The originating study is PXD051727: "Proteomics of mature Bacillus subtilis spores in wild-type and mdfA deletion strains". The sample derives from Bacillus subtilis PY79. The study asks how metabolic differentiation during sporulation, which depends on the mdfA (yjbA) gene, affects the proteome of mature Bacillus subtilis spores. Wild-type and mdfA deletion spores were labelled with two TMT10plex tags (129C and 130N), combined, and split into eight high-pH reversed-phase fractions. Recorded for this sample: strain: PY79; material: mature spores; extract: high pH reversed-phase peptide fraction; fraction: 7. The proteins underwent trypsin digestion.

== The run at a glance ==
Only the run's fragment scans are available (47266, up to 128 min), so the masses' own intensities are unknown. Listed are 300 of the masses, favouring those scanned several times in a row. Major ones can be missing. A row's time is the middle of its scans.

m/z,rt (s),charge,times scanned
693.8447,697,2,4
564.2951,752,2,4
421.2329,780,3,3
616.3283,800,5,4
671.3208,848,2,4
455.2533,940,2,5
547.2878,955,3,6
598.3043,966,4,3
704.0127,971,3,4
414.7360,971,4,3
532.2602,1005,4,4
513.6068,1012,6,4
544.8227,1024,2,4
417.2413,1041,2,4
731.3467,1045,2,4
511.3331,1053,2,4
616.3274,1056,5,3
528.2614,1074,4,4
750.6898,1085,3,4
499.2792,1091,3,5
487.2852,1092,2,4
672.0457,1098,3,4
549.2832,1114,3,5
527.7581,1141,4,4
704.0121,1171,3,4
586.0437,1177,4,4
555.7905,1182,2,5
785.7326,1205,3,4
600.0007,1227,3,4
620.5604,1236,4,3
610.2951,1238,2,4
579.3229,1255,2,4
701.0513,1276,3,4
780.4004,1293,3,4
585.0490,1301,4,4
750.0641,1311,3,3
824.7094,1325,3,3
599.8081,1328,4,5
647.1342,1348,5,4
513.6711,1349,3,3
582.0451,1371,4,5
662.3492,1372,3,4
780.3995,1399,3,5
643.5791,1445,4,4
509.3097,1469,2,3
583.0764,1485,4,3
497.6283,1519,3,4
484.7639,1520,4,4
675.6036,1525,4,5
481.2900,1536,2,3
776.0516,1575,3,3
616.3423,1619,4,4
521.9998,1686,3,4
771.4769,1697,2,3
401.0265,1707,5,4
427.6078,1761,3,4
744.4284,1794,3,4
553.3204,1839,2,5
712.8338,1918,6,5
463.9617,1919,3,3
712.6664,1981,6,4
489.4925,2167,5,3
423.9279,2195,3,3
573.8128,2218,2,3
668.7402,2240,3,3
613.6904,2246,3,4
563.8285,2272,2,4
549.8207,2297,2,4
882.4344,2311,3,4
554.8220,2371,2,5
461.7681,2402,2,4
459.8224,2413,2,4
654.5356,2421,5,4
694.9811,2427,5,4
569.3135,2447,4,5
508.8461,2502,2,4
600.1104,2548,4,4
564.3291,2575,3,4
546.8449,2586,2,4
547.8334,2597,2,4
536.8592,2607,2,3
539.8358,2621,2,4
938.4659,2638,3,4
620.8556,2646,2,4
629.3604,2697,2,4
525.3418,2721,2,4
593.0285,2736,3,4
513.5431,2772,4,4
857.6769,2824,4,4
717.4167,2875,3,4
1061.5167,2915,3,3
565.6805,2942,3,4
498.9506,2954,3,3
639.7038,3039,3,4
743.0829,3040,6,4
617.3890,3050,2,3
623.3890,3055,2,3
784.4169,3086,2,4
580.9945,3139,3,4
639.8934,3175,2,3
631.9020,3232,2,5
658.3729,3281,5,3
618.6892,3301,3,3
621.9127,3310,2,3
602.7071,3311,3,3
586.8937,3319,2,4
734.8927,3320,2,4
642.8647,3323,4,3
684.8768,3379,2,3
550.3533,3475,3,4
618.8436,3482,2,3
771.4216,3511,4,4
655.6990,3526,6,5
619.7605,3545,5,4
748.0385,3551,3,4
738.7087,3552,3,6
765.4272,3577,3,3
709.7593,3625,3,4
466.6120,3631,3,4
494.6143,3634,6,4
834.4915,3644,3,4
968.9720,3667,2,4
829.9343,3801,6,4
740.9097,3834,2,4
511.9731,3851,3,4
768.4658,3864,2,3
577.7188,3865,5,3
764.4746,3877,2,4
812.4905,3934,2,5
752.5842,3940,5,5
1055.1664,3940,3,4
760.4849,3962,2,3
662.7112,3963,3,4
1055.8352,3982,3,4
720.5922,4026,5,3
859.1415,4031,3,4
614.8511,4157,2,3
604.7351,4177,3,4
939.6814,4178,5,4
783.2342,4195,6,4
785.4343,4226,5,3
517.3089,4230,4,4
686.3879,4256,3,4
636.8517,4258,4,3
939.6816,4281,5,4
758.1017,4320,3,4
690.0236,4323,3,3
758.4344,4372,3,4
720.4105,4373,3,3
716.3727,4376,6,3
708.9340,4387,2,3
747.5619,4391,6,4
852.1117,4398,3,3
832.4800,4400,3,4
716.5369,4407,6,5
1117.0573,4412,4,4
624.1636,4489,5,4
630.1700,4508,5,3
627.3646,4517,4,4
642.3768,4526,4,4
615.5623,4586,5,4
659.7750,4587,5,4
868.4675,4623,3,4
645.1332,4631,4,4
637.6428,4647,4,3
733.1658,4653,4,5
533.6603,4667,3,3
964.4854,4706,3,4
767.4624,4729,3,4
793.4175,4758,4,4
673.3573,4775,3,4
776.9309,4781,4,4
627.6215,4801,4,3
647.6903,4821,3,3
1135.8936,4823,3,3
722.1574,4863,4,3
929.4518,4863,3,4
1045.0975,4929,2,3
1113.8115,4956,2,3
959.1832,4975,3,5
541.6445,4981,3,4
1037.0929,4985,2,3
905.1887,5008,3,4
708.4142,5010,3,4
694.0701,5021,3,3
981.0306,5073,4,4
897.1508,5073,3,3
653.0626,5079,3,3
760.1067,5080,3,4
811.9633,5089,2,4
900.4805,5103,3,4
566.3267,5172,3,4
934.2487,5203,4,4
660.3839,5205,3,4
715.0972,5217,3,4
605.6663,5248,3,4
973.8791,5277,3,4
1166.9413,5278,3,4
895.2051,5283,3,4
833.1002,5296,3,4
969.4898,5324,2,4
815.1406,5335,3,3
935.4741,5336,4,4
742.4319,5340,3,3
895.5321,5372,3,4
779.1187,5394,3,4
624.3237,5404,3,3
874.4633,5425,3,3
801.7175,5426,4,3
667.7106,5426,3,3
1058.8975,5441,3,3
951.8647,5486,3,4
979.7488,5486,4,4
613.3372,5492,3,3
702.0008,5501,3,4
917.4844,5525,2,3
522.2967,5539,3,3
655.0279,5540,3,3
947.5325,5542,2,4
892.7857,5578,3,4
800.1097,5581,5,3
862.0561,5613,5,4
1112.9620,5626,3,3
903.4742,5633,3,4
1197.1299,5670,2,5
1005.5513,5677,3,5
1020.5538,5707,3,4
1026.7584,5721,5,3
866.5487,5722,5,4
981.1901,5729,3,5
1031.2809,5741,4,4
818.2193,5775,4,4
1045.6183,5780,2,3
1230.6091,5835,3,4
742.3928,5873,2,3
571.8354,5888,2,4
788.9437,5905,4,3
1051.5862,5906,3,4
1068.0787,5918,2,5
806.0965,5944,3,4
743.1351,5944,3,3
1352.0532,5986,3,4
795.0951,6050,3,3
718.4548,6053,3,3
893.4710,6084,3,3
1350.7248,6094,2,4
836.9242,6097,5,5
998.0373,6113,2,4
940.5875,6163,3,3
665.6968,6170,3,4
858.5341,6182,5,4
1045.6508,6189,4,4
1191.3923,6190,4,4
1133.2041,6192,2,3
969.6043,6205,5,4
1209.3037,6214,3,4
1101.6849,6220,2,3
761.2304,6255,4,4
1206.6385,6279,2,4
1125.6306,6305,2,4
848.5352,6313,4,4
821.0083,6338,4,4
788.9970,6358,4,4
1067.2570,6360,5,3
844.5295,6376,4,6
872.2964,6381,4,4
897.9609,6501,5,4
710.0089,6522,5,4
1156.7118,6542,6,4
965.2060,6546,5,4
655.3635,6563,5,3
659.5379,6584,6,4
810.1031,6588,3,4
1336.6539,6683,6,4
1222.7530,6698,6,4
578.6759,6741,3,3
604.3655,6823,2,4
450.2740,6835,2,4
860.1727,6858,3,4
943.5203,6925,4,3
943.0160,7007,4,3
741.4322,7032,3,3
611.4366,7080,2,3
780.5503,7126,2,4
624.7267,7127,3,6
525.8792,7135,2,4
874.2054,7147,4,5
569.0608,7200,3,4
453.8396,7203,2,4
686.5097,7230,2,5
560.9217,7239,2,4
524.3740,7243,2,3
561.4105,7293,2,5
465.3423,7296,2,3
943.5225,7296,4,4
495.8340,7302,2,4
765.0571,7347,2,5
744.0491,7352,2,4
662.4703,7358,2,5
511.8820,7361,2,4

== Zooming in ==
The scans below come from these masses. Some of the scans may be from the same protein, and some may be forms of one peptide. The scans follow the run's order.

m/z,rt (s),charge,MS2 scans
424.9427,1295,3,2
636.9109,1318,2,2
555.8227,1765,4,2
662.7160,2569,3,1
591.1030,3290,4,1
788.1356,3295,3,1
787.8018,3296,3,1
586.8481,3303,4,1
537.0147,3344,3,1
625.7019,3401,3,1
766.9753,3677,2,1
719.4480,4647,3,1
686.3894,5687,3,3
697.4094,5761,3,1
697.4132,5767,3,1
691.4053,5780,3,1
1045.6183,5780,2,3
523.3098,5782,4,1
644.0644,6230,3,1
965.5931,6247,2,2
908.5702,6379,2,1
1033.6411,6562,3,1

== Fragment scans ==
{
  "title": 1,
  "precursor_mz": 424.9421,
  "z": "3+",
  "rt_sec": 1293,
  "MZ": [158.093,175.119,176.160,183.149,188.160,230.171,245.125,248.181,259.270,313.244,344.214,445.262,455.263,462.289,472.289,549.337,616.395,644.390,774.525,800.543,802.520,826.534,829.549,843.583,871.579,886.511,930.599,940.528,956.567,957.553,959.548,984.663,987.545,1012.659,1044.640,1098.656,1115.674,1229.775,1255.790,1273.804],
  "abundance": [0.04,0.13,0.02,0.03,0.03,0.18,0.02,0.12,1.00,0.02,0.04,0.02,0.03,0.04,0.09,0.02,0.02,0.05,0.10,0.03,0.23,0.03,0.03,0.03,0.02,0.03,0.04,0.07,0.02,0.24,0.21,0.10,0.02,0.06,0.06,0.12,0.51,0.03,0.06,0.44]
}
Putative peptide: [TMT6plex]-K[TMT6plex]VNAQVR
Probability correct: 0.90
Could also be: none
Protein: Pyridoxal 5'-phosphate synthase subunit PdxS (pdxS, P37527)
Matched peaks:
intact tag 230.171
y1 175.119
y1-NH3 158.093
b3 800.543
a4 843.583
b4 871.579
Likely interfering peptide: [TMT6plex]-NTK[TMT6plex]PLSR/3 at m/z 425.27, with b2 445.262, y4 472.289, b3 802.520, y5 829.549, y6 930.599, b5 1012.659

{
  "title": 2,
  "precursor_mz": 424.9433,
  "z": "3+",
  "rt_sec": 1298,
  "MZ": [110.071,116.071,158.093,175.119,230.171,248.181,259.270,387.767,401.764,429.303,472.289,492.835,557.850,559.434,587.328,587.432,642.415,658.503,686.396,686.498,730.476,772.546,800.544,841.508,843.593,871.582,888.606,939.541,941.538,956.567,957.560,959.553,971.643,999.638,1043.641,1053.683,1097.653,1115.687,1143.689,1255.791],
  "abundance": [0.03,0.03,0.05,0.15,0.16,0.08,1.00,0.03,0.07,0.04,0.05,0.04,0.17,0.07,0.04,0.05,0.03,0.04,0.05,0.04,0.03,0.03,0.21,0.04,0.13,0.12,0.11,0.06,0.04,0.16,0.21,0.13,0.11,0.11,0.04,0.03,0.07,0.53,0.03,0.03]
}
The same precursor as scan 1 and at about the same time. The peaks in common include scan 1's b3, b4 and y1.
Putative peptide: [TMT6plex]-K[TMT6plex]VNAQVR
Probability correct: 0.99
Could also be: none
Protein: Pyridoxal 5'-phosphate synthase subunit PdxS (pdxS, P37527)
Matched peaks:
b3 800.544
intact tag 230.171
y1 175.119
b4 871.582
a5 971.643
b5 999.638
a1 559.434
y6 686.396
b1 587.432
y1-NH3 158.093
a2 658.503
b2 686.498
y5 587.328
a3 772.546

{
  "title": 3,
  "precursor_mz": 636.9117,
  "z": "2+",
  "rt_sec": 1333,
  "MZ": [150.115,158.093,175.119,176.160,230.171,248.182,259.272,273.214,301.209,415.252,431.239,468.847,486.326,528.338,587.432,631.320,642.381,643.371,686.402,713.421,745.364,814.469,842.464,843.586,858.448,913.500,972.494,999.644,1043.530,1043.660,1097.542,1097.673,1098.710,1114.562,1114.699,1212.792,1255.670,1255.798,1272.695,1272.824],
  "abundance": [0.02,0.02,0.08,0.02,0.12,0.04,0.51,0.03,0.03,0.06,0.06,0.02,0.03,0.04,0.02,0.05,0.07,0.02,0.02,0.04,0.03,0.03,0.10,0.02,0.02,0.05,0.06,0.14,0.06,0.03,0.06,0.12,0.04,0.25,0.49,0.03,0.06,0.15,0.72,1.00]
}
The same neutral mass as scan 2, in a different charge state. Recurring here: that scan's b1, b5, y1 and y6.
Putative peptide: [TMT6plex]-K[TMT6plex]VNAQVR
Probability correct: 0.90
Could also be: none
Protein: Pyridoxal 5'-phosphate synthase subunit PdxS (pdxS, P37527)
Matched peaks:
parent 1272.824
b5 999.644
intact tag 230.171
y1 175.119
b6 1098.710
y1-NH3 158.093
b1 587.432
y6 686.402
Likely interfering peptide: [TMT6plex]-ANLNAEAQGR/2 at m/z 636.85, with b2 415.252, y4 431.239, b3 528.338, y6 631.320, b4 642.381, b5 713.421, y7 745.364, b6 842.464, y8 858.448, b7 913.500, y9 972.494

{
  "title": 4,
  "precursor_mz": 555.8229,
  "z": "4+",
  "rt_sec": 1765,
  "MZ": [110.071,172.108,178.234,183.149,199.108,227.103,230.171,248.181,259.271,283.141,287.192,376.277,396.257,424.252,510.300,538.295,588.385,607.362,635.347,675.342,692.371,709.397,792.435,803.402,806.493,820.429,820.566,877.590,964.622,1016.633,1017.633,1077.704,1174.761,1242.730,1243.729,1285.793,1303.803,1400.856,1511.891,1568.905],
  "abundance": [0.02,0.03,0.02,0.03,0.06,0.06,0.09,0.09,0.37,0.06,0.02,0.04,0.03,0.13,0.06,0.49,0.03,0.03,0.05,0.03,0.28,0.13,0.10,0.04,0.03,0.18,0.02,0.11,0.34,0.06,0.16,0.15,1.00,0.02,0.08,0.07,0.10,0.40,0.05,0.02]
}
Putative peptide: [TMT6plex]-GHNPGQPEPLSGSK[TMT6plex]K[TMT6plex]
Probability correct: 0.99
Could also be: none
Protein: Small, acid-soluble spore protein P (sspP, P71032)
Matched peaks:
y7 1174.761
b3 538.295
y9 1400.856
y5 964.622
b5 692.371
b6 820.429
y6 1077.704
b2 424.252
y4 877.590
y8 1303.803
a6 792.435
intact tag 230.171
y8-H2O 1285.793
internal PE-CO 199.108
internal PE 227.103
internal PGQ 283.141
b4 635.347
y10-NH3 1511.891
y1 376.277
b6-NH3 803.402
a2 396.257
b5-NH3 675.342
b1 287.192
y11-NH3 1568.905
y3 820.566
Imm-H 110.071

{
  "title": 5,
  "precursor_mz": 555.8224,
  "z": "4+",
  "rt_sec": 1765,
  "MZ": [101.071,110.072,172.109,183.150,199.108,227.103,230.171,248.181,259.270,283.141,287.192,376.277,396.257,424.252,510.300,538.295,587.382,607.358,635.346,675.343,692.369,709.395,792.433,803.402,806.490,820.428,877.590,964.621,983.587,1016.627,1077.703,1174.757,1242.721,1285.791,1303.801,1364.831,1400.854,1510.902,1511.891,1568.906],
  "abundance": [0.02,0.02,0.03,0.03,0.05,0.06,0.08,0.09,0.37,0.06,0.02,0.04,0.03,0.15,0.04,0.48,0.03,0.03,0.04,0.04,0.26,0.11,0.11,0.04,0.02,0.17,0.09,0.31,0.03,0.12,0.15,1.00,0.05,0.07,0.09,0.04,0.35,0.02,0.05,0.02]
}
Same precursor as scan 4 and at about the same time. The peaks in common include scan 4's b6, y1, y4, y5, y6, y7, y8 and y9.
Putative peptide: [TMT6plex]-GHNPGQPEPLSGSK[TMT6plex]K[TMT6plex]
Probability correct: 0.99
Could also be: none
Protein: Small, acid-soluble spore protein P (sspP, P71032)
Matched peaks:
y7 1174.757
b3 538.295
y9 1400.854
y5 964.621
b5 692.369
b6 820.428
b2 424.252
y6 1077.703
a6 792.433
y4 877.590
y8 1303.801
intact tag 230.171
y8-H2O 1285.791
internal PGQ 283.141
internal PE 227.103
y10-NH3 1511.891
internal PE-CO 199.108
b4 635.346
b5-NH3 675.343
b6-NH3 803.402
y1 376.277
a2 396.257
Imm-H 110.072
Imm-Q 101.071
y10-H2O 1510.902
b1 287.192
y11-NH3 1568.906

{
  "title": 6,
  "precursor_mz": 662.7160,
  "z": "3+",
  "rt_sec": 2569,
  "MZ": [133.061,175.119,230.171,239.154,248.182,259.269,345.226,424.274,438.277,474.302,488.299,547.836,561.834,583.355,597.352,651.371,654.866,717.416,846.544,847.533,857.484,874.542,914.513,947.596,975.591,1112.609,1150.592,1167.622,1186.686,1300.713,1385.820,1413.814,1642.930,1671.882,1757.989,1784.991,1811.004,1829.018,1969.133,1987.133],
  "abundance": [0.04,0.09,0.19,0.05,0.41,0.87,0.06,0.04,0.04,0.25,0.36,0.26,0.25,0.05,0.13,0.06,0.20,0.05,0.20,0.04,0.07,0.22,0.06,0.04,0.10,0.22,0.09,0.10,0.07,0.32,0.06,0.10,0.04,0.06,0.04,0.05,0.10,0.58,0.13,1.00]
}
Putative peptide: [TMT6plex]-TK[TMT6plex]GEPGTGNIVEAVR
Probability correct: 0.99
Could also be: none
Protein: Pyridoxal 5'-phosphate synthase subunit PdxS (pdxS, P37527)
Matched peaks:
y11 1112.609
b4 874.542
a4 846.544
intact tag 230.171
b10 1413.814
y1 175.119
y8 857.484
b8 1186.686
y3 345.226
a10 1385.820

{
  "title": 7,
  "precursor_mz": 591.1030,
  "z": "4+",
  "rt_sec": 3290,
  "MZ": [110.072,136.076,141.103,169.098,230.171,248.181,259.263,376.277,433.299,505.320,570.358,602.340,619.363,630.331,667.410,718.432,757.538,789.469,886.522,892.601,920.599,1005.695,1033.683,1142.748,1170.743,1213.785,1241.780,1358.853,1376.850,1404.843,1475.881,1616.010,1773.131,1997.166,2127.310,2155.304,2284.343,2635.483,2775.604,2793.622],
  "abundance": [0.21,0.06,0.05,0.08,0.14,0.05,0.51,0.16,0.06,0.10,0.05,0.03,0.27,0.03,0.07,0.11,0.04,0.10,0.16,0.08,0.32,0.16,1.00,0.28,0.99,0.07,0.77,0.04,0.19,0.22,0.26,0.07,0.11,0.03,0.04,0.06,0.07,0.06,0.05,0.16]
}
Putative peptide: [TMT6plex]-K[TMT6plex]IGYLHAYAPAVNEK[TMT6plex]
Probability correct: 0.99
Could also be: none
Protein: Uncharacterized protein YfkD (yfkD, O34579)
Matched peaks:
b5 1033.683
b6 1170.743
b7 1241.780
b4 920.599
a6 1142.748
y3 619.363
b9 1475.881
b8 1404.843
Imm-H 110.072
a8 1376.850
y1 376.277
y6 886.522
a5 1005.695
intact tag 230.171
y4 718.432
y2 505.320
y5 789.469
internal AP 169.098
a4 892.601
a7 1213.785
Imm-Y 136.076
internal AP-CO 141.103
b3 757.538
y3-NH3 602.340

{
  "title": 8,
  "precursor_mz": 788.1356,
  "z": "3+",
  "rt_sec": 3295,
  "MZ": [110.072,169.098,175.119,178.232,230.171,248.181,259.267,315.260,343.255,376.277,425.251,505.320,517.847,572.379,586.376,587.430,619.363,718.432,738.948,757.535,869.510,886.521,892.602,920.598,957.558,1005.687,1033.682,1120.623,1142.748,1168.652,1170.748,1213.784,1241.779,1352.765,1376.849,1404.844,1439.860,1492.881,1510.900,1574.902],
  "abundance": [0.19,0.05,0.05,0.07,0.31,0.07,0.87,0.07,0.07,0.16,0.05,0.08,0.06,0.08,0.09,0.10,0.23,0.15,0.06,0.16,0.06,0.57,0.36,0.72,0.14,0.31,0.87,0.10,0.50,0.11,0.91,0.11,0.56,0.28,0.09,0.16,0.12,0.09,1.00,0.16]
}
Putative peptide: [TMT6plex]-K[TMT6plex]IGYLHAYAPAVNEK[TMT6plex] as its M+1 isotope
Probability correct: 0.99
Could also be: none
Protein: Uncharacterized protein YfkD (yfkD, O34579)
Matched peaks:
b6 1170.748
b5 1033.682
b4 920.598
y6 886.521
b7 1241.779
a6 1142.748
a4 892.602
intact tag 230.171
a5 1005.687
y3 619.363
Imm-H 110.072
b3 757.535
y1 376.277
b8 1404.844
y4 718.432
y7 957.558
a7 1213.784
b1 587.430
y8 1120.623
a8 1376.849
y2 505.320
internal AP 169.098

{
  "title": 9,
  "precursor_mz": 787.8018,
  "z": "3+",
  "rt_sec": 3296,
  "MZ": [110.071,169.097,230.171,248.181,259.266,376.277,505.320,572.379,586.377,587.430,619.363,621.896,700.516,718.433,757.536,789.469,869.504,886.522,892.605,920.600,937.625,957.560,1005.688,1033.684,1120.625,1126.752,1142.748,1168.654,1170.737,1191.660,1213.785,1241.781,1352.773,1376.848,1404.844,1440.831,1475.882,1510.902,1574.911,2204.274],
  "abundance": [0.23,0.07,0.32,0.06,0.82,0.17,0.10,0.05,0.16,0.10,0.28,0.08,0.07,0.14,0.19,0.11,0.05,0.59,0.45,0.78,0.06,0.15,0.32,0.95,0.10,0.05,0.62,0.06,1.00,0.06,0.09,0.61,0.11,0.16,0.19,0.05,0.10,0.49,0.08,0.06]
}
The same neutral mass as scan 7, at another charge and at about the same time. The peaks in common include that scan's b8, b9, y1, y2, y3, y4, y5 and y6.
Putative peptide: [TMT6plex]-K[TMT6plex]IGYLHAYAPAVNEK[TMT6plex]
Probability correct: 0.99
Could also be: none
Protein: Uncharacterized protein YfkD (yfkD, O34579)
Matched peaks:
b6 1170.737
b5 1033.684
b4 920.600
a6 1142.748
b7 1241.781
y6 886.522
a4 892.605
a5 1005.688
intact tag 230.171
y3 619.363
Imm-H 110.071
b8 1404.844
b3 757.536
y1 376.277
a8 1376.848
y7 957.560
y4 718.433
y5 789.469
b1 587.430
y2 505.320
y8 1120.625
b9 1475.882
a7 1213.785
b2 700.516
internal AP 169.097
y9 1191.660
y6-NH3 869.504

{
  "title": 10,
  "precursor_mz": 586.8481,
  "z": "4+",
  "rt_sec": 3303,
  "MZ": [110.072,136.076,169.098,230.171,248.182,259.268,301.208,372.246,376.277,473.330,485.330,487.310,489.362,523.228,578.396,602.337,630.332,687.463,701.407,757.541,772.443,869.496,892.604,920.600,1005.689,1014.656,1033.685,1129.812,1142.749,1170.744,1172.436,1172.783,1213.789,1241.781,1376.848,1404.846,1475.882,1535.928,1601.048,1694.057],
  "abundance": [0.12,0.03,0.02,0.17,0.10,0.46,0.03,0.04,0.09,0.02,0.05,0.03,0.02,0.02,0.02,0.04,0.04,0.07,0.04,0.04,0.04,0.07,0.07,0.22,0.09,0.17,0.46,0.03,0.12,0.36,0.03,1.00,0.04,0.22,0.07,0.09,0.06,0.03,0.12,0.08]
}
Relative to scan 7, the neutral mass is about 17.02 Da lighter. Shared peaks include scan 7's b3, b4, b5, b6, b7, b8, b9 and y1. Moved by the same mass: that scan's y3 to 602.337, y4 to 701.407, y5 to 772.443, y6 to 869.496.
Putative peptide: [TMT6plex]-K[TMT6plex]IGYLHAYAPAVN[Ammonia-loss]EK[TMT6plex]
Probability correct: 0.75
Could also be: anything else (0.25)
Protein: Uncharacterized protein YfkD (yfkD, O34579), if the peptide is right
Matched peaks:
b5 1033.685
b6 1170.744
b7 1241.781
b4 920.600
intact tag 230.171
Imm-H 110.072
a6 1142.749
a5 1005.689
y1 376.277
b8 1404.846
a4 892.604
y6 869.496
a8 1376.848
b9 1475.882
y5 772.443
b3 757.541
y4 701.407
a7 1213.789
y3 602.337
Imm-Y 136.076
y2-H2O 487.310

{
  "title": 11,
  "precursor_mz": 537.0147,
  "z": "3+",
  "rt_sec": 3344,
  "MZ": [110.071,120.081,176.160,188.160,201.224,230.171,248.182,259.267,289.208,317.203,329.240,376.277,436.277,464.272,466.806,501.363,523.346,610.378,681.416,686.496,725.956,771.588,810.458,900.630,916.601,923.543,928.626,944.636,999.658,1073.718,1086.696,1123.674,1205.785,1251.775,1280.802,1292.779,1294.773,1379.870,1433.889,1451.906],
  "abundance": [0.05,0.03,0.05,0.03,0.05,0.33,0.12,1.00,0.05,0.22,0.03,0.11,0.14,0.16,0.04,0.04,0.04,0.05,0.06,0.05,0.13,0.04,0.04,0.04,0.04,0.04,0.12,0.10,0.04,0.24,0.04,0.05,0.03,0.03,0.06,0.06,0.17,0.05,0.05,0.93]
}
Putative peptide: [TMT6plex]-VK[TMT6plex]LEASFK[TMT6plex]
Probability correct: 0.99
Could also be: none
Protein: Acyl carrier protein (acpA, P80643)
Matched peaks:
intact tag 230.171
b4 928.626
y1 376.277
y4 681.416
y7 1280.802
b2 686.496
y3 610.378
b5 999.658
b6 1086.696
y6 923.543
y2 523.346
a4 900.630
a3 771.588
y5 810.458
b1 329.240
Imm-F 120.081

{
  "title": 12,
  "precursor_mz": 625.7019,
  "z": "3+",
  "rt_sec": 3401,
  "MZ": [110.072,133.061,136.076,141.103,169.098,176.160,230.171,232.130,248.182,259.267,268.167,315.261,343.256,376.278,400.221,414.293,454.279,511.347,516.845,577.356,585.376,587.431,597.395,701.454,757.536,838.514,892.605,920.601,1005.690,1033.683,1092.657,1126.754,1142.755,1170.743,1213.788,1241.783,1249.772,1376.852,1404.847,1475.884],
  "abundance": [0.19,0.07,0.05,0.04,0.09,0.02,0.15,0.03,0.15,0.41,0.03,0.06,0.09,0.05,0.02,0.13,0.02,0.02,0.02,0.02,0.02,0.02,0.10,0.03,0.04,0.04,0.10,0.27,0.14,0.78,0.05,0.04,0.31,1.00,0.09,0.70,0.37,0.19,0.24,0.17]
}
Against scan 7, the neutral mass is about 486.30 Da lighter. The peaks in common include that scan's b3, b4, b5, b6, b7, b8 and b9. Moved by the same mass: scan 7's y3 to 133.061 (y1 here), y4 to 232.130 (y2 here), y6 to 400.221 (y4 here).
Putative peptide: [TMT6plex]-K[TMT6plex]IGYLHAYAPAVN
Probability correct: 0.99
Could also be: none
Protein: Uncharacterized protein YfkD (yfkD, O34579)
Matched peaks:
b6 1170.743
b5 1033.683
b7 1241.783
a6 1142.755
b4 920.601
b8 1404.847
Imm-H 110.072
a8 1376.852
b9 1475.884
intact tag 230.171
a5 1005.690
a4 892.605
internal AP 169.098
a7 1213.788
y1 133.061
Imm-Y 136.076
b3 757.536
internal AP-CO 141.103
y2 232.130
internal PAV 268.167
y4 400.221
b1 587.431

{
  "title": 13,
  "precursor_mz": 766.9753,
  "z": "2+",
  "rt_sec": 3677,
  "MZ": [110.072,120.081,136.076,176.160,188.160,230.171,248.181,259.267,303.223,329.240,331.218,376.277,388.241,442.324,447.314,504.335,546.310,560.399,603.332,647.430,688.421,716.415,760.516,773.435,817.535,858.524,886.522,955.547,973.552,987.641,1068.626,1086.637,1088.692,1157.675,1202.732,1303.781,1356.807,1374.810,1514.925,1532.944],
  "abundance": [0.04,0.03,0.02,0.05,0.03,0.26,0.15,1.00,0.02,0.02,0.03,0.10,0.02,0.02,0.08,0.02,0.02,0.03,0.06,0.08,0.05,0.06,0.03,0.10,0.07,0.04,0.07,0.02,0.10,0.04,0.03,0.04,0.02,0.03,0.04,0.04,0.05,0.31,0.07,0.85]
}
Putative peptide: [TMT6plex]-TGGTGLGLSIAK[TMT6plex]
Probability correct: 0.99
Could also be: none
Protein: Sensor histidine kinase YkoH (ykoH, O34638)
Matched peaks:
parent 1532.944
intact tag 230.171
b7 773.435
y1 376.277
b9 973.552
y4 647.430
y2 447.314
b8 886.522
y6 817.535
b6 716.415
b5 603.332
a6 688.421
b10 1086.637
a8 858.524
y8 987.641
y11 1202.732
b1 331.218
b11 1157.675
b10-H2O 1068.626
y5 760.516
y3 560.399
b2 388.241
b4 546.310
b9-H2O 955.547
a1 303.223
y9 1088.692

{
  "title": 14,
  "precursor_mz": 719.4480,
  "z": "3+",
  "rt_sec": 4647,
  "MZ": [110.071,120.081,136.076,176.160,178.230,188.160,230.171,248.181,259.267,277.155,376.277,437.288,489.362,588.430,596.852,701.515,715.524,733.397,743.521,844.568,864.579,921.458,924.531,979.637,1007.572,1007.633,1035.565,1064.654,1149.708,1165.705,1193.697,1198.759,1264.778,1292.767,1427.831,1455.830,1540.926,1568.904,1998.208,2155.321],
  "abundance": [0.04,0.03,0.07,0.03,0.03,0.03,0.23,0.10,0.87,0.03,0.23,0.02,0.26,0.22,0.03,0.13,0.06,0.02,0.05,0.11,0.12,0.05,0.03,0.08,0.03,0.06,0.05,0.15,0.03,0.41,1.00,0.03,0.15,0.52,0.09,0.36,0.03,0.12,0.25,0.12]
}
Putative peptide: [TMT6plex]-GK[TMT6plex]VTYGEVYLVLK[TMT6plex]
Probability correct: 0.99
Could also be: none
Protein: Uncharacterized protein YfkD (yfkD, O34579)
Matched peaks:
b7 1193.697
b8 1292.767
a7 1165.705
b9 1455.830
y2 489.362
intact tag 230.171
y1 376.277
y3 588.430
b6 1064.654
a8 1264.778
y4 701.515
b10 1568.904
y5 864.579
b4 844.568
a9 1427.831
a5 979.637
Imm-Y 136.076
b5 1007.633
a3 715.524
b3 743.521
internal YL 277.155
y8 1149.708
a10 1540.926

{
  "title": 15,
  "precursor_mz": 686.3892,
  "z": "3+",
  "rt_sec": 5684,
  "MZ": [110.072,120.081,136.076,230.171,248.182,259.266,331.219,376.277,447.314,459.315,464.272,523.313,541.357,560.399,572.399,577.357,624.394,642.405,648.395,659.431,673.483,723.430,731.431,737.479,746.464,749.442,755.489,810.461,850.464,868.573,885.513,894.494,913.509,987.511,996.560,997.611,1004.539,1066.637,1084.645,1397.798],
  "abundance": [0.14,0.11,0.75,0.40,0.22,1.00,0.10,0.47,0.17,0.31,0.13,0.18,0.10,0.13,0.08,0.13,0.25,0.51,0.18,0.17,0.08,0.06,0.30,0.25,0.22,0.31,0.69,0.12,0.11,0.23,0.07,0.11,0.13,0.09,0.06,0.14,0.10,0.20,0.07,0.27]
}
Putative peptide: [TMT6plex]-TPLTIIESYSSLM[Oxidation]K[TMT6plex]
Probability correct: 0.99
Could also be: none
Protein: Sensor histidine kinase YkoH (ykoH, O34638)
Matched peaks:
Imm-Y 136.076
b5 755.489
b4 642.405
y1 376.277
intact tag 230.171
y2-CH4SO 459.315
b5-H2O 737.479
b4-H2O 624.394
b6 868.573
y5-CH4SO 746.464
b8-H2O 1066.637
y2 523.313
y4-CH4SO 659.431
b7 997.611
y5 810.461
b3 541.357
b1 331.219
y3-CH4SO 572.399
b8 1084.645
y4 723.430
y7-CH4SO 996.560

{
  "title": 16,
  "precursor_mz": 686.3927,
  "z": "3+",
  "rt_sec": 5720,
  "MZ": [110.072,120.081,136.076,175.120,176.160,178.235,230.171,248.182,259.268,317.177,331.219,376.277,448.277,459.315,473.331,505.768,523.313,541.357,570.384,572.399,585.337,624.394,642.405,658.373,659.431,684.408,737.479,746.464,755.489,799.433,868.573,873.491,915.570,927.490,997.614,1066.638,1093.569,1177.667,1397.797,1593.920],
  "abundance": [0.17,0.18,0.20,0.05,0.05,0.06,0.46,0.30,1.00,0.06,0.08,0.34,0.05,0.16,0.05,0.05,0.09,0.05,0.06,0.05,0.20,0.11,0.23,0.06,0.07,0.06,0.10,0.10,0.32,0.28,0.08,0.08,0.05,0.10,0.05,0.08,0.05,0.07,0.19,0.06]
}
Same precursor as scan 15. Recurring here: scan 15's b1, b3, b4, b5, b6, b7, y1 and y2.
Putative peptide: [TMT6plex]-TPLTIIESYSSLM[Oxidation]K[TMT6plex]
Probability correct: 0.99
Could also be: none
Protein: Sensor histidine kinase YkoH (ykoH, O34638)
Matched peaks:
intact tag 230.171
y1 376.277
b5 755.489
b4 642.405
Imm-Y 136.076
y2-CH4SO 459.315
b4-H2O 624.394
y5-CH4SO 746.464
b5-H2O 737.479
y2 523.313
b1 331.219
b8-H2O 1066.638
b6 868.573
y4-CH4SO 659.431
b7 997.614
b3 541.357
y3-CH4SO 572.399

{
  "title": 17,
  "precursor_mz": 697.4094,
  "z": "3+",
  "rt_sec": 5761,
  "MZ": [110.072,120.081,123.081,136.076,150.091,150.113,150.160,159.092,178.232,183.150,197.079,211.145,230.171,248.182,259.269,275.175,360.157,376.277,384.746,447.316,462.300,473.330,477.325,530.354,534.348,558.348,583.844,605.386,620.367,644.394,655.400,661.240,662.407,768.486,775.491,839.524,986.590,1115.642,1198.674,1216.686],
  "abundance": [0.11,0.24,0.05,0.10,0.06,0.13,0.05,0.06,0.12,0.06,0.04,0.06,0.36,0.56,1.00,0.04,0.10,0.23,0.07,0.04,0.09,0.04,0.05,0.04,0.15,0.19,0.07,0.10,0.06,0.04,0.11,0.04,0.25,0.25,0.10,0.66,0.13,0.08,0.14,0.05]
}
Putative peptide: [TMT6plex]-TNLPLAFETVIGAGTK[TMT6plex]
Probability correct: 0.90
Could also be: none
Protein: Uncharacterized protein YfkD (yfkD, O34579)
Matched peaks:
b6 839.524
intact tag 230.171
y5 662.407
b5 768.486
Imm-F 120.081
y1 376.277
b3 558.348
y3 534.348
b9-H2O 1198.674
b7 986.590
b4 655.400
y4 605.386
y6 775.491
b8 1115.642
internal LP 211.145
internal LP-CO 183.150
b9 1216.686
y2 477.325
y5-H2O 644.394
a3 530.354

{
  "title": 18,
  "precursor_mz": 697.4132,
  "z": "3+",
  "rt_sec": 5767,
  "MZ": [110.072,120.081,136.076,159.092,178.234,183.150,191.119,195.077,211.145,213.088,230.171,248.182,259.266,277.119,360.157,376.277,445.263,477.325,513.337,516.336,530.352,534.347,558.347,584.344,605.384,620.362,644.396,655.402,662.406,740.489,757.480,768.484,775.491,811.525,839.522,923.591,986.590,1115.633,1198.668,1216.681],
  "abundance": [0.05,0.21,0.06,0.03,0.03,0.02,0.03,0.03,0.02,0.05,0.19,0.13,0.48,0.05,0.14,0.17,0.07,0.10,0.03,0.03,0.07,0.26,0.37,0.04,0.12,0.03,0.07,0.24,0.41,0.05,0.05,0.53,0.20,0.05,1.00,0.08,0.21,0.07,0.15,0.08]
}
The same precursor as scan 17 and at about the same time. Shared peaks include scan 17's b8, b9, y1, y2, y3, y4, y5 and y6.
Putative peptide: [TMT6plex]-TNLPLAFETVIGAGTK[TMT6plex]
Probability correct: 0.99
Could also be: none
Protein: Uncharacterized protein YfkD (yfkD, O34579)
Matched peaks:
b6 839.522
b5 768.484
y5 662.406
b3 558.347
y3 534.347
b4 655.402
b7 986.590
Imm-F 120.081
y6 775.491
intact tag 230.171
y1 376.277
b9-H2O 1198.668
y4 605.384
y2 477.325
b9 1216.681
b8 1115.633
a3 530.352
b2 445.263
y5-H2O 644.396
internal FE 277.119
a5 740.489
y6-H2O 757.480
a6 811.525
y3-H2O 516.336
internal LP 211.145
internal LP-CO 183.150

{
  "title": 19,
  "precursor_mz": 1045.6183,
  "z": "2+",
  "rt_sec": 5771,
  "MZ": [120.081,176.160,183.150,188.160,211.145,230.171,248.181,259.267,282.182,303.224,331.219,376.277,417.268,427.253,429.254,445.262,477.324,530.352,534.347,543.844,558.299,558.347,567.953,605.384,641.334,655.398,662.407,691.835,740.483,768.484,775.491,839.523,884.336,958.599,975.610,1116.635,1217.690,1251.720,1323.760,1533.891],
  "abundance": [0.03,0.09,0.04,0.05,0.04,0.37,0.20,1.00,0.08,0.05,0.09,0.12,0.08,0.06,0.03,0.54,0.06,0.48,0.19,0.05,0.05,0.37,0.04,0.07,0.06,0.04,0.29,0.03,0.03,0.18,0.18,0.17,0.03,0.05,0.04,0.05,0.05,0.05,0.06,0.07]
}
The same neutral mass as scan 18, at another charge and at about the same time. Recurring here: scan 18's b5, b6, y1, y2, y3, y4, y5 and y6.
Putative peptide: [TMT6plex]-TNLPLAFETVIGAGTK[TMT6plex]
Probability correct: 0.99
Could also be: none
Protein: Uncharacterized protein YfkD (yfkD, O34579)
Matched peaks:
b2 445.262
a3 530.352
intact tag 230.171
b3 558.347
y5 662.407
y3 534.347
b5 768.484
y6 775.491
b6 839.523
y1 376.277
b1 331.219
a2 417.268
internal PLA 282.182
y4 605.384
y2 477.324
b2-H2O 427.253
y10 1251.720
a1 303.224
b4 655.398
y8 975.610
internal LP 211.145
internal LP-CO 183.150
Imm-F 120.081
internal PLAF 429.254

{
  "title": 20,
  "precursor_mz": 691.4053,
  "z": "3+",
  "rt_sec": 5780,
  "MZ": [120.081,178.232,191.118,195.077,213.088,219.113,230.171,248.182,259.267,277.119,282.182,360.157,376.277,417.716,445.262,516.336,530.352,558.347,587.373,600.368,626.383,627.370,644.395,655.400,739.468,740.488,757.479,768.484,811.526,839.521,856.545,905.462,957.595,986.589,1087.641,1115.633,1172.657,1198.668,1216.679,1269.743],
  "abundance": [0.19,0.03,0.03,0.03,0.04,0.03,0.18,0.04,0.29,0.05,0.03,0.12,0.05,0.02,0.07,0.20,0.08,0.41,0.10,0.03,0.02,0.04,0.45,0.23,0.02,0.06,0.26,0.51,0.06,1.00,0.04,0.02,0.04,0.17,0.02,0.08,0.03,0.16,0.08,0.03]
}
Relative to scan 17, this peptide measures about 18.01 Da lighter. The peaks in common include scan 17's b3, b4, b5, b6, b7, b8, b9 and y1. Shifted by that mass: scan 17's y3 to 516.336, y4 to 587.373, y5 to 644.395, y6 to 757.479.
Putative peptide: [TMT6plex]-TNLPLAFETVIGAGT[Dehydrated]K[TMT6plex]
Probability correct: 0.90
Could also be: none
Protein: Uncharacterized protein YfkD (yfkD, O34579)
Matched peaks:
b6 839.521
b5 768.484
y5 644.395
b3 558.347
y6 757.479
b4 655.400
y3 516.336
Imm-F 120.081
intact tag 230.171
b7 986.589
b9-H2O 1198.668
y4 587.373
b8 1115.633
a3 530.352
b9 1216.679
b2 445.262
a5 740.488
a6 811.526
y1 376.277
internal FE 277.119
y5-NH3 627.370
y8 957.595
y7 856.545
internal AF 219.113
internal AF-CO 191.118
internal PLA 282.182
y5-H2O 626.383
y6-H2O 739.468
a8 1087.641

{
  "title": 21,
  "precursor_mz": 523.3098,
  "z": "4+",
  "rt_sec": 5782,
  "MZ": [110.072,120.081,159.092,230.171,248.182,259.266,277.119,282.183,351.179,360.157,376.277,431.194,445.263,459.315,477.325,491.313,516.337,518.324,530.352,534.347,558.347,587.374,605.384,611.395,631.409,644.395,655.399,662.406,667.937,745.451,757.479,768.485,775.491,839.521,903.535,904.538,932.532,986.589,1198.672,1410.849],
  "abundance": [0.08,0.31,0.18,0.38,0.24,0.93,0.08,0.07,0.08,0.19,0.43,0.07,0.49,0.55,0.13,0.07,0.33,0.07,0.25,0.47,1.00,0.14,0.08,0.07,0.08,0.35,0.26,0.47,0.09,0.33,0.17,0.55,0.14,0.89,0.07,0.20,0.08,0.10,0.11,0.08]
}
Same neutral mass as scan 17, at another charge and at about the same time. The peaks in common include scan 17's b6, b7, y1, y2, y3, y4, y5 and y6.
Putative peptide: [TMT6plex]-TNLPLAFETVIGAGTK[TMT6plex]
Probability correct: 0.99
Could also be: none
Protein: Uncharacterized protein YfkD (yfkD, O34579)
Matched peaks:
b3 558.347
b6 839.521
y2-H2O 459.315
b5 768.485
b2 445.263
y3 534.347
y5 662.406
y1 376.277
intact tag 230.171
y5-H2O 644.395
y3-H2O 516.337
Imm-F 120.081
b4 655.399
a3 530.352
y6-H2O 757.479
y6 775.491
y4-H2O 587.374
y2 477.325
b9-H2O 1198.672
b7 986.589
y4 605.384
internal FE 277.119
internal PLA 282.183

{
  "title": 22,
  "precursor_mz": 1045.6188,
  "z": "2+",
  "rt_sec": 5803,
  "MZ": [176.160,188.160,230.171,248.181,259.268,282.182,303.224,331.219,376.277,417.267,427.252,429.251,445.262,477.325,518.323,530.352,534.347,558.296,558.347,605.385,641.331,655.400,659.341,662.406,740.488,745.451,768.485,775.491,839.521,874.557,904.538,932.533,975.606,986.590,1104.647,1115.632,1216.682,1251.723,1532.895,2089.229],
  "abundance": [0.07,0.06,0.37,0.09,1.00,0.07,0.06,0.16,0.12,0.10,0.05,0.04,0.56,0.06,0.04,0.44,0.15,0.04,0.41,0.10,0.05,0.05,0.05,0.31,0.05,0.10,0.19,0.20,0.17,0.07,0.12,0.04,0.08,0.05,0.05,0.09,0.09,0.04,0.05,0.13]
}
Same precursor as scan 19. Shared peaks include that scan's y1, y2, y3, y4, y5, y6, y8 and y10.
Putative peptide: [TMT6plex]-TNLPLAFETVIGAGTK[TMT6plex]
Probability correct: 0.99
Could also be: none
Protein: Uncharacterized protein YfkD (yfkD, O34579)
Matched peaks:
b2 445.262
a3 530.352
b3 558.347
intact tag 230.171
y5 662.406
y6 775.491
b5 768.485
b6 839.521
b1 331.219
y3 534.347
y1 376.277
y4 605.385
a2 417.267
b8 1115.632
b9 1216.682
y8 975.606
y7 874.557
internal PLA 282.182
y2 477.325
a1 303.224
b7 986.590
a5 740.488
b4 655.400
y13 1532.895
internal PLAFET 659.341
b2-H2O 427.252
y9 1104.647
y10 1251.723
internal PLAFE 558.296
internal PLAF 429.251

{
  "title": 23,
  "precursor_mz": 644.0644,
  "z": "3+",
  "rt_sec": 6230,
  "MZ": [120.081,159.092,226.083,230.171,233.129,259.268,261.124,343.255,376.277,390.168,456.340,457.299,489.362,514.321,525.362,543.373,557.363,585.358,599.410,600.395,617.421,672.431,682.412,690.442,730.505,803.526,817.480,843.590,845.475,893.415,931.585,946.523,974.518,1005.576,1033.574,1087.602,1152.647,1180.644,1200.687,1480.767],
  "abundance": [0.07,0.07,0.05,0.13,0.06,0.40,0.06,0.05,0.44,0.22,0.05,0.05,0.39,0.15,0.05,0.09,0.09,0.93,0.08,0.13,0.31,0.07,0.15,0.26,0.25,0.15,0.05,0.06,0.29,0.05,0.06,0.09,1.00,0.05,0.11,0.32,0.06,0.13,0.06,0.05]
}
Putative peptide: [TMT6plex]-NLGAPYELLLQIK[TMT6plex]
Probability correct: 0.98
Could also be: none
Protein: Pyridoxal 5'-phosphate synthase subunit PdxS (pdxS, P37527)
Matched peaks:
b7 974.518
b4 585.358
y1 376.277
y2 489.362
b8 1087.602
y3 617.421
b6 845.475
y4 730.505
internal PYE 390.168
b3 514.321
b5 682.412
intact tag 230.171
y3-NH3 600.395
a7 946.523
a4 557.363
y3-H2O 599.410
internal PY-CO 233.129
b9 1200.687
internal PY 261.124
y5 843.590
b2 457.299
a6 817.480

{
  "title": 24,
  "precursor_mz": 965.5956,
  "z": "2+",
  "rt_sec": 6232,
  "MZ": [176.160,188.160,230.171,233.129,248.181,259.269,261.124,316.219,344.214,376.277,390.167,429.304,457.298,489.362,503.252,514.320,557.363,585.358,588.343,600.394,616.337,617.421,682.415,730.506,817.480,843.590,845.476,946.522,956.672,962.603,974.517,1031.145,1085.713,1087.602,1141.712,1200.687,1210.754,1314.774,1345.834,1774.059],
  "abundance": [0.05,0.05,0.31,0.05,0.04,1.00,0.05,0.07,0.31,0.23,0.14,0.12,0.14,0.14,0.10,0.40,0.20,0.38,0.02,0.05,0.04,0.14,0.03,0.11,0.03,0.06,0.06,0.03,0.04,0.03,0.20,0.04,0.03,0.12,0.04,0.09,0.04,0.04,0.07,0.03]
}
The same neutral mass as scan 23, in a different charge state and at about the same time. Shared peaks include that scan's b7, b8, b9, y1, y2, y3, y4 and y5.
Putative peptide: [TMT6plex]-NLGAPYELLLQIK[TMT6plex]
Probability correct: 0.99
Could also be: none
Protein: Pyridoxal 5'-phosphate synthase subunit PdxS (pdxS, P37527)
Matched peaks:
b3 514.320
b4 585.358
intact tag 230.171
b1 344.214
y1 376.277
b7 974.517
a4 557.363
b2 457.298
y3 617.421
y2 489.362
internal PYE 390.167
b8 1087.602
a2 429.304
y4 730.506
internal PYEL 503.252
b9 1200.687
y9 1345.834
a1 316.219
b6 845.476
y5 843.590
y3-NH3 600.394
internal PY 261.124
internal PY-CO 233.129
internal PYELL 616.337
y6 956.672
a6 817.480
b5 682.415
y7 1085.713
a7 946.522

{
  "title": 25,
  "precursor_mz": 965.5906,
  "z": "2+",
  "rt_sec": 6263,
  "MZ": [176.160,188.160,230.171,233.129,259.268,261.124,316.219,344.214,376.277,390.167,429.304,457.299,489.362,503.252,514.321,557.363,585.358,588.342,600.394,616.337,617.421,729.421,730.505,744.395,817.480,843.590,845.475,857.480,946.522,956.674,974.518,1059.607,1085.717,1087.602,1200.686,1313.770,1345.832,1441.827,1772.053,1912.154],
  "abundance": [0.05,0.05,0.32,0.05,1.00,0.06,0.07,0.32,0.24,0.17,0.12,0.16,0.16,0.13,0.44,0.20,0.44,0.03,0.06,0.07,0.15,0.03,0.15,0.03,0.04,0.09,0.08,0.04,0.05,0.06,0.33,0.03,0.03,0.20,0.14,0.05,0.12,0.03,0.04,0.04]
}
The same neutral mass as scan 23, in a different charge state. The peaks in common include that scan's b7, b8, b9, y1, y2, y3, y4 and y5.
Putative peptide: [TMT6plex]-NLGAPYELLLQIK[TMT6plex]
Probability correct: 0.99
Could also be: none
Protein: Pyridoxal 5'-phosphate synthase subunit PdxS (pdxS, P37527)
Matched peaks:
b4 585.358
b3 514.321
b7 974.518
intact tag 230.171
b1 344.214
y1 376.277
a4 557.363
b8 1087.602
internal PYE 390.167
b2 457.299
y2 489.362
y4 730.505
y3 617.421
b9 1200.686
internal PYEL 503.252
a2 429.304
y9 1345.832
y5 843.590
b6 845.475
a1 316.219
internal PYELL 616.337
internal PY 261.124
y6 956.674
y3-NH3 600.394
b10 1313.770
a7 946.522
internal PY-CO 233.129
a6 817.480
internal PYELLL 729.421
y7 1085.717
b11 1441.827
a8 1059.607

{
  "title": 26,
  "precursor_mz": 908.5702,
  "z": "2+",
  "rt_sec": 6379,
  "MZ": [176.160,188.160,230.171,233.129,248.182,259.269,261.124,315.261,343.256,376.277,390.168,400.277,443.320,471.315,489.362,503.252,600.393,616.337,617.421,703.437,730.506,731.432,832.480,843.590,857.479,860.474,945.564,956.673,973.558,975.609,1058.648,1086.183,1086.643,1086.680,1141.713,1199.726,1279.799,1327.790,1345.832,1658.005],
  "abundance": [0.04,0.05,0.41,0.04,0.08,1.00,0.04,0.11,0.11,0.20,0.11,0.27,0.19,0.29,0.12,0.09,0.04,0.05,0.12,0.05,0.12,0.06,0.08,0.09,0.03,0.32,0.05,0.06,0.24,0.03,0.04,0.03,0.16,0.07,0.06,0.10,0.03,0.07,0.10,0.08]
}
Against scan 25, the neutral mass is about 114.04 Da lighter. Recurring here: that scan's y1, y2, y3, y4, y5, y6 and y9. Moved by the same mass: that scan's b2 to 343.256 (b1 here), b3 to 400.277 (b2 here), b4 to 471.315 (b3 here), b6 to 731.432 (b5 here), b7 to 860.474 (b6 here).
Putative peptide: [TMT6plex]-LGAPYELLLQIK[TMT6plex]
Probability correct: 0.99
Could also be: none
Protein: Pyridoxal 5'-phosphate synthase subunit PdxS (pdxS, P37527)
Matched peaks:
intact tag 230.171
b6 860.474
b3 471.315
b2 400.277
b7 973.558
y1 376.277
a3 443.320
b8 1086.643
y2 489.362
y3 617.421
y4 730.506
internal PYE 390.168
b1 343.256
a1 315.261
b9 1199.726
y9 1345.832
y5 843.590
internal PYEL 503.252
a6 832.480
b10 1327.790
b5 731.432
y6 956.673
internal PYELL 616.337
a5 703.437
a7 945.564
y3-NH3 600.393
internal PY-CO 233.129
a8 1058.648
internal PY 261.124

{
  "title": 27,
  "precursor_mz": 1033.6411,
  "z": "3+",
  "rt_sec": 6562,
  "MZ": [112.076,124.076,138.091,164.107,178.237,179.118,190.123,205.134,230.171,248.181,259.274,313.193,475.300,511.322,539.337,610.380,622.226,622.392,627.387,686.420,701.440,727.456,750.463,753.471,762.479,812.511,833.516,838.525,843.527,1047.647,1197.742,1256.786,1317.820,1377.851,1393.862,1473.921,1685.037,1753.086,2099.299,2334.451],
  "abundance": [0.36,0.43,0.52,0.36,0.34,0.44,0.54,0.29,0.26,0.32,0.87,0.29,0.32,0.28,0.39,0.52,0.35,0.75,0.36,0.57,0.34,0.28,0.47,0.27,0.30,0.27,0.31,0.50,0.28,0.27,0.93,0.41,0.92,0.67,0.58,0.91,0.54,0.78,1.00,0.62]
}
Putative peptide: no confident match

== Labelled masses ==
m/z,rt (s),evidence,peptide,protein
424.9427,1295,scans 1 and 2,[TMT6plex]-K[TMT6plex]VNAQVR,pdxS
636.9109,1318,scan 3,[TMT6plex]-K[TMT6plex]VNAQVR,pdxS
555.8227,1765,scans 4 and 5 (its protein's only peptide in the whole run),[TMT6plex]-GHNPGQPEPLSGSK[TMT6plex]K[TMT6plex],sspP (rests on one peptide)
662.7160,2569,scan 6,[TMT6plex]-TK[TMT6plex]GEPGTGNIVEAVR,pdxS
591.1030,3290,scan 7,[TMT6plex]-K[TMT6plex]IGYLHAYAPAVNEK[TMT6plex],yfkD
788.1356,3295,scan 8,[TMT6plex]-K[TMT6plex]IGYLHAYAPAVNEK[TMT6plex] as its M+1 isotope,yfkD
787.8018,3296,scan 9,[TMT6plex]-K[TMT6plex]IGYLHAYAPAVNEK[TMT6plex],yfkD
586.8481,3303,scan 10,[TMT6plex]-K[TMT6plex]IGYLHAYAPAVN[Ammonia-loss]EK[TMT6plex] (uncertain),"yfkD, if the peptide is right"
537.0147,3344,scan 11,[TMT6plex]-VK[TMT6plex]LEASFK[TMT6plex],acpA
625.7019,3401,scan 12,[TMT6plex]-K[TMT6plex]IGYLHAYAPAVN,yfkD
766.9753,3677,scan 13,[TMT6plex]-TGGTGLGLSIAK[TMT6plex],ykoH
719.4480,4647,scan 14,[TMT6plex]-GK[TMT6plex]VTYGEVYLVLK[TMT6plex],yfkD
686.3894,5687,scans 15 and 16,[TMT6plex]-TPLTIIESYSSLM[Oxidation]K[TMT6plex],ykoH
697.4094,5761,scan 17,[TMT6plex]-TNLPLAFETVIGAGTK[TMT6plex],yfkD
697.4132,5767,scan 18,[TMT6plex]-TNLPLAFETVIGAGTK[TMT6plex],yfkD
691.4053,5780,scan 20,[TMT6plex]-TNLPLAFETVIGAGT[Dehydrated]K[TMT6plex],yfkD
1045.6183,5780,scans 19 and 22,[TMT6plex]-TNLPLAFETVIGAGTK[TMT6plex],yfkD
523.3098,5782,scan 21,[TMT6plex]-TNLPLAFETVIGAGTK[TMT6plex],yfkD
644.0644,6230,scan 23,[TMT6plex]-NLGAPYELLLQIK[TMT6plex],pdxS
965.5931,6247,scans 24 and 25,[TMT6plex]-NLGAPYELLLQIK[TMT6plex],pdxS
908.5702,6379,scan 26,[TMT6plex]-LGAPYELLLQIK[TMT6plex],pdxS
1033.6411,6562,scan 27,unlabelled,-

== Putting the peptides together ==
- Scans 1, 2, 3, 6, 23, 24, 25 and 26: 4 peptides of Pyridoxal 5'-phosphate synthase subunit PdxS (pdxS, P37527). These scans cover residues 148-162, 166-172 and 188-200 of its 294 residues.
- Scans 7, 8, 9, 12, 14, 17, 18, 19, 20, 21 and 22: 4 peptides of Uncharacterized protein YfkD (yfkD, O34579). These scans cover residues 174-189 and 200-227 of its 264 residues. Scan 10 may belong here too.
- Scans 13, 15 and 16: 2 peptides of Sensor histidine kinase YkoH (ykoH, O34638). These scans cover residues 245-258 and 409-420 of its 454 residues.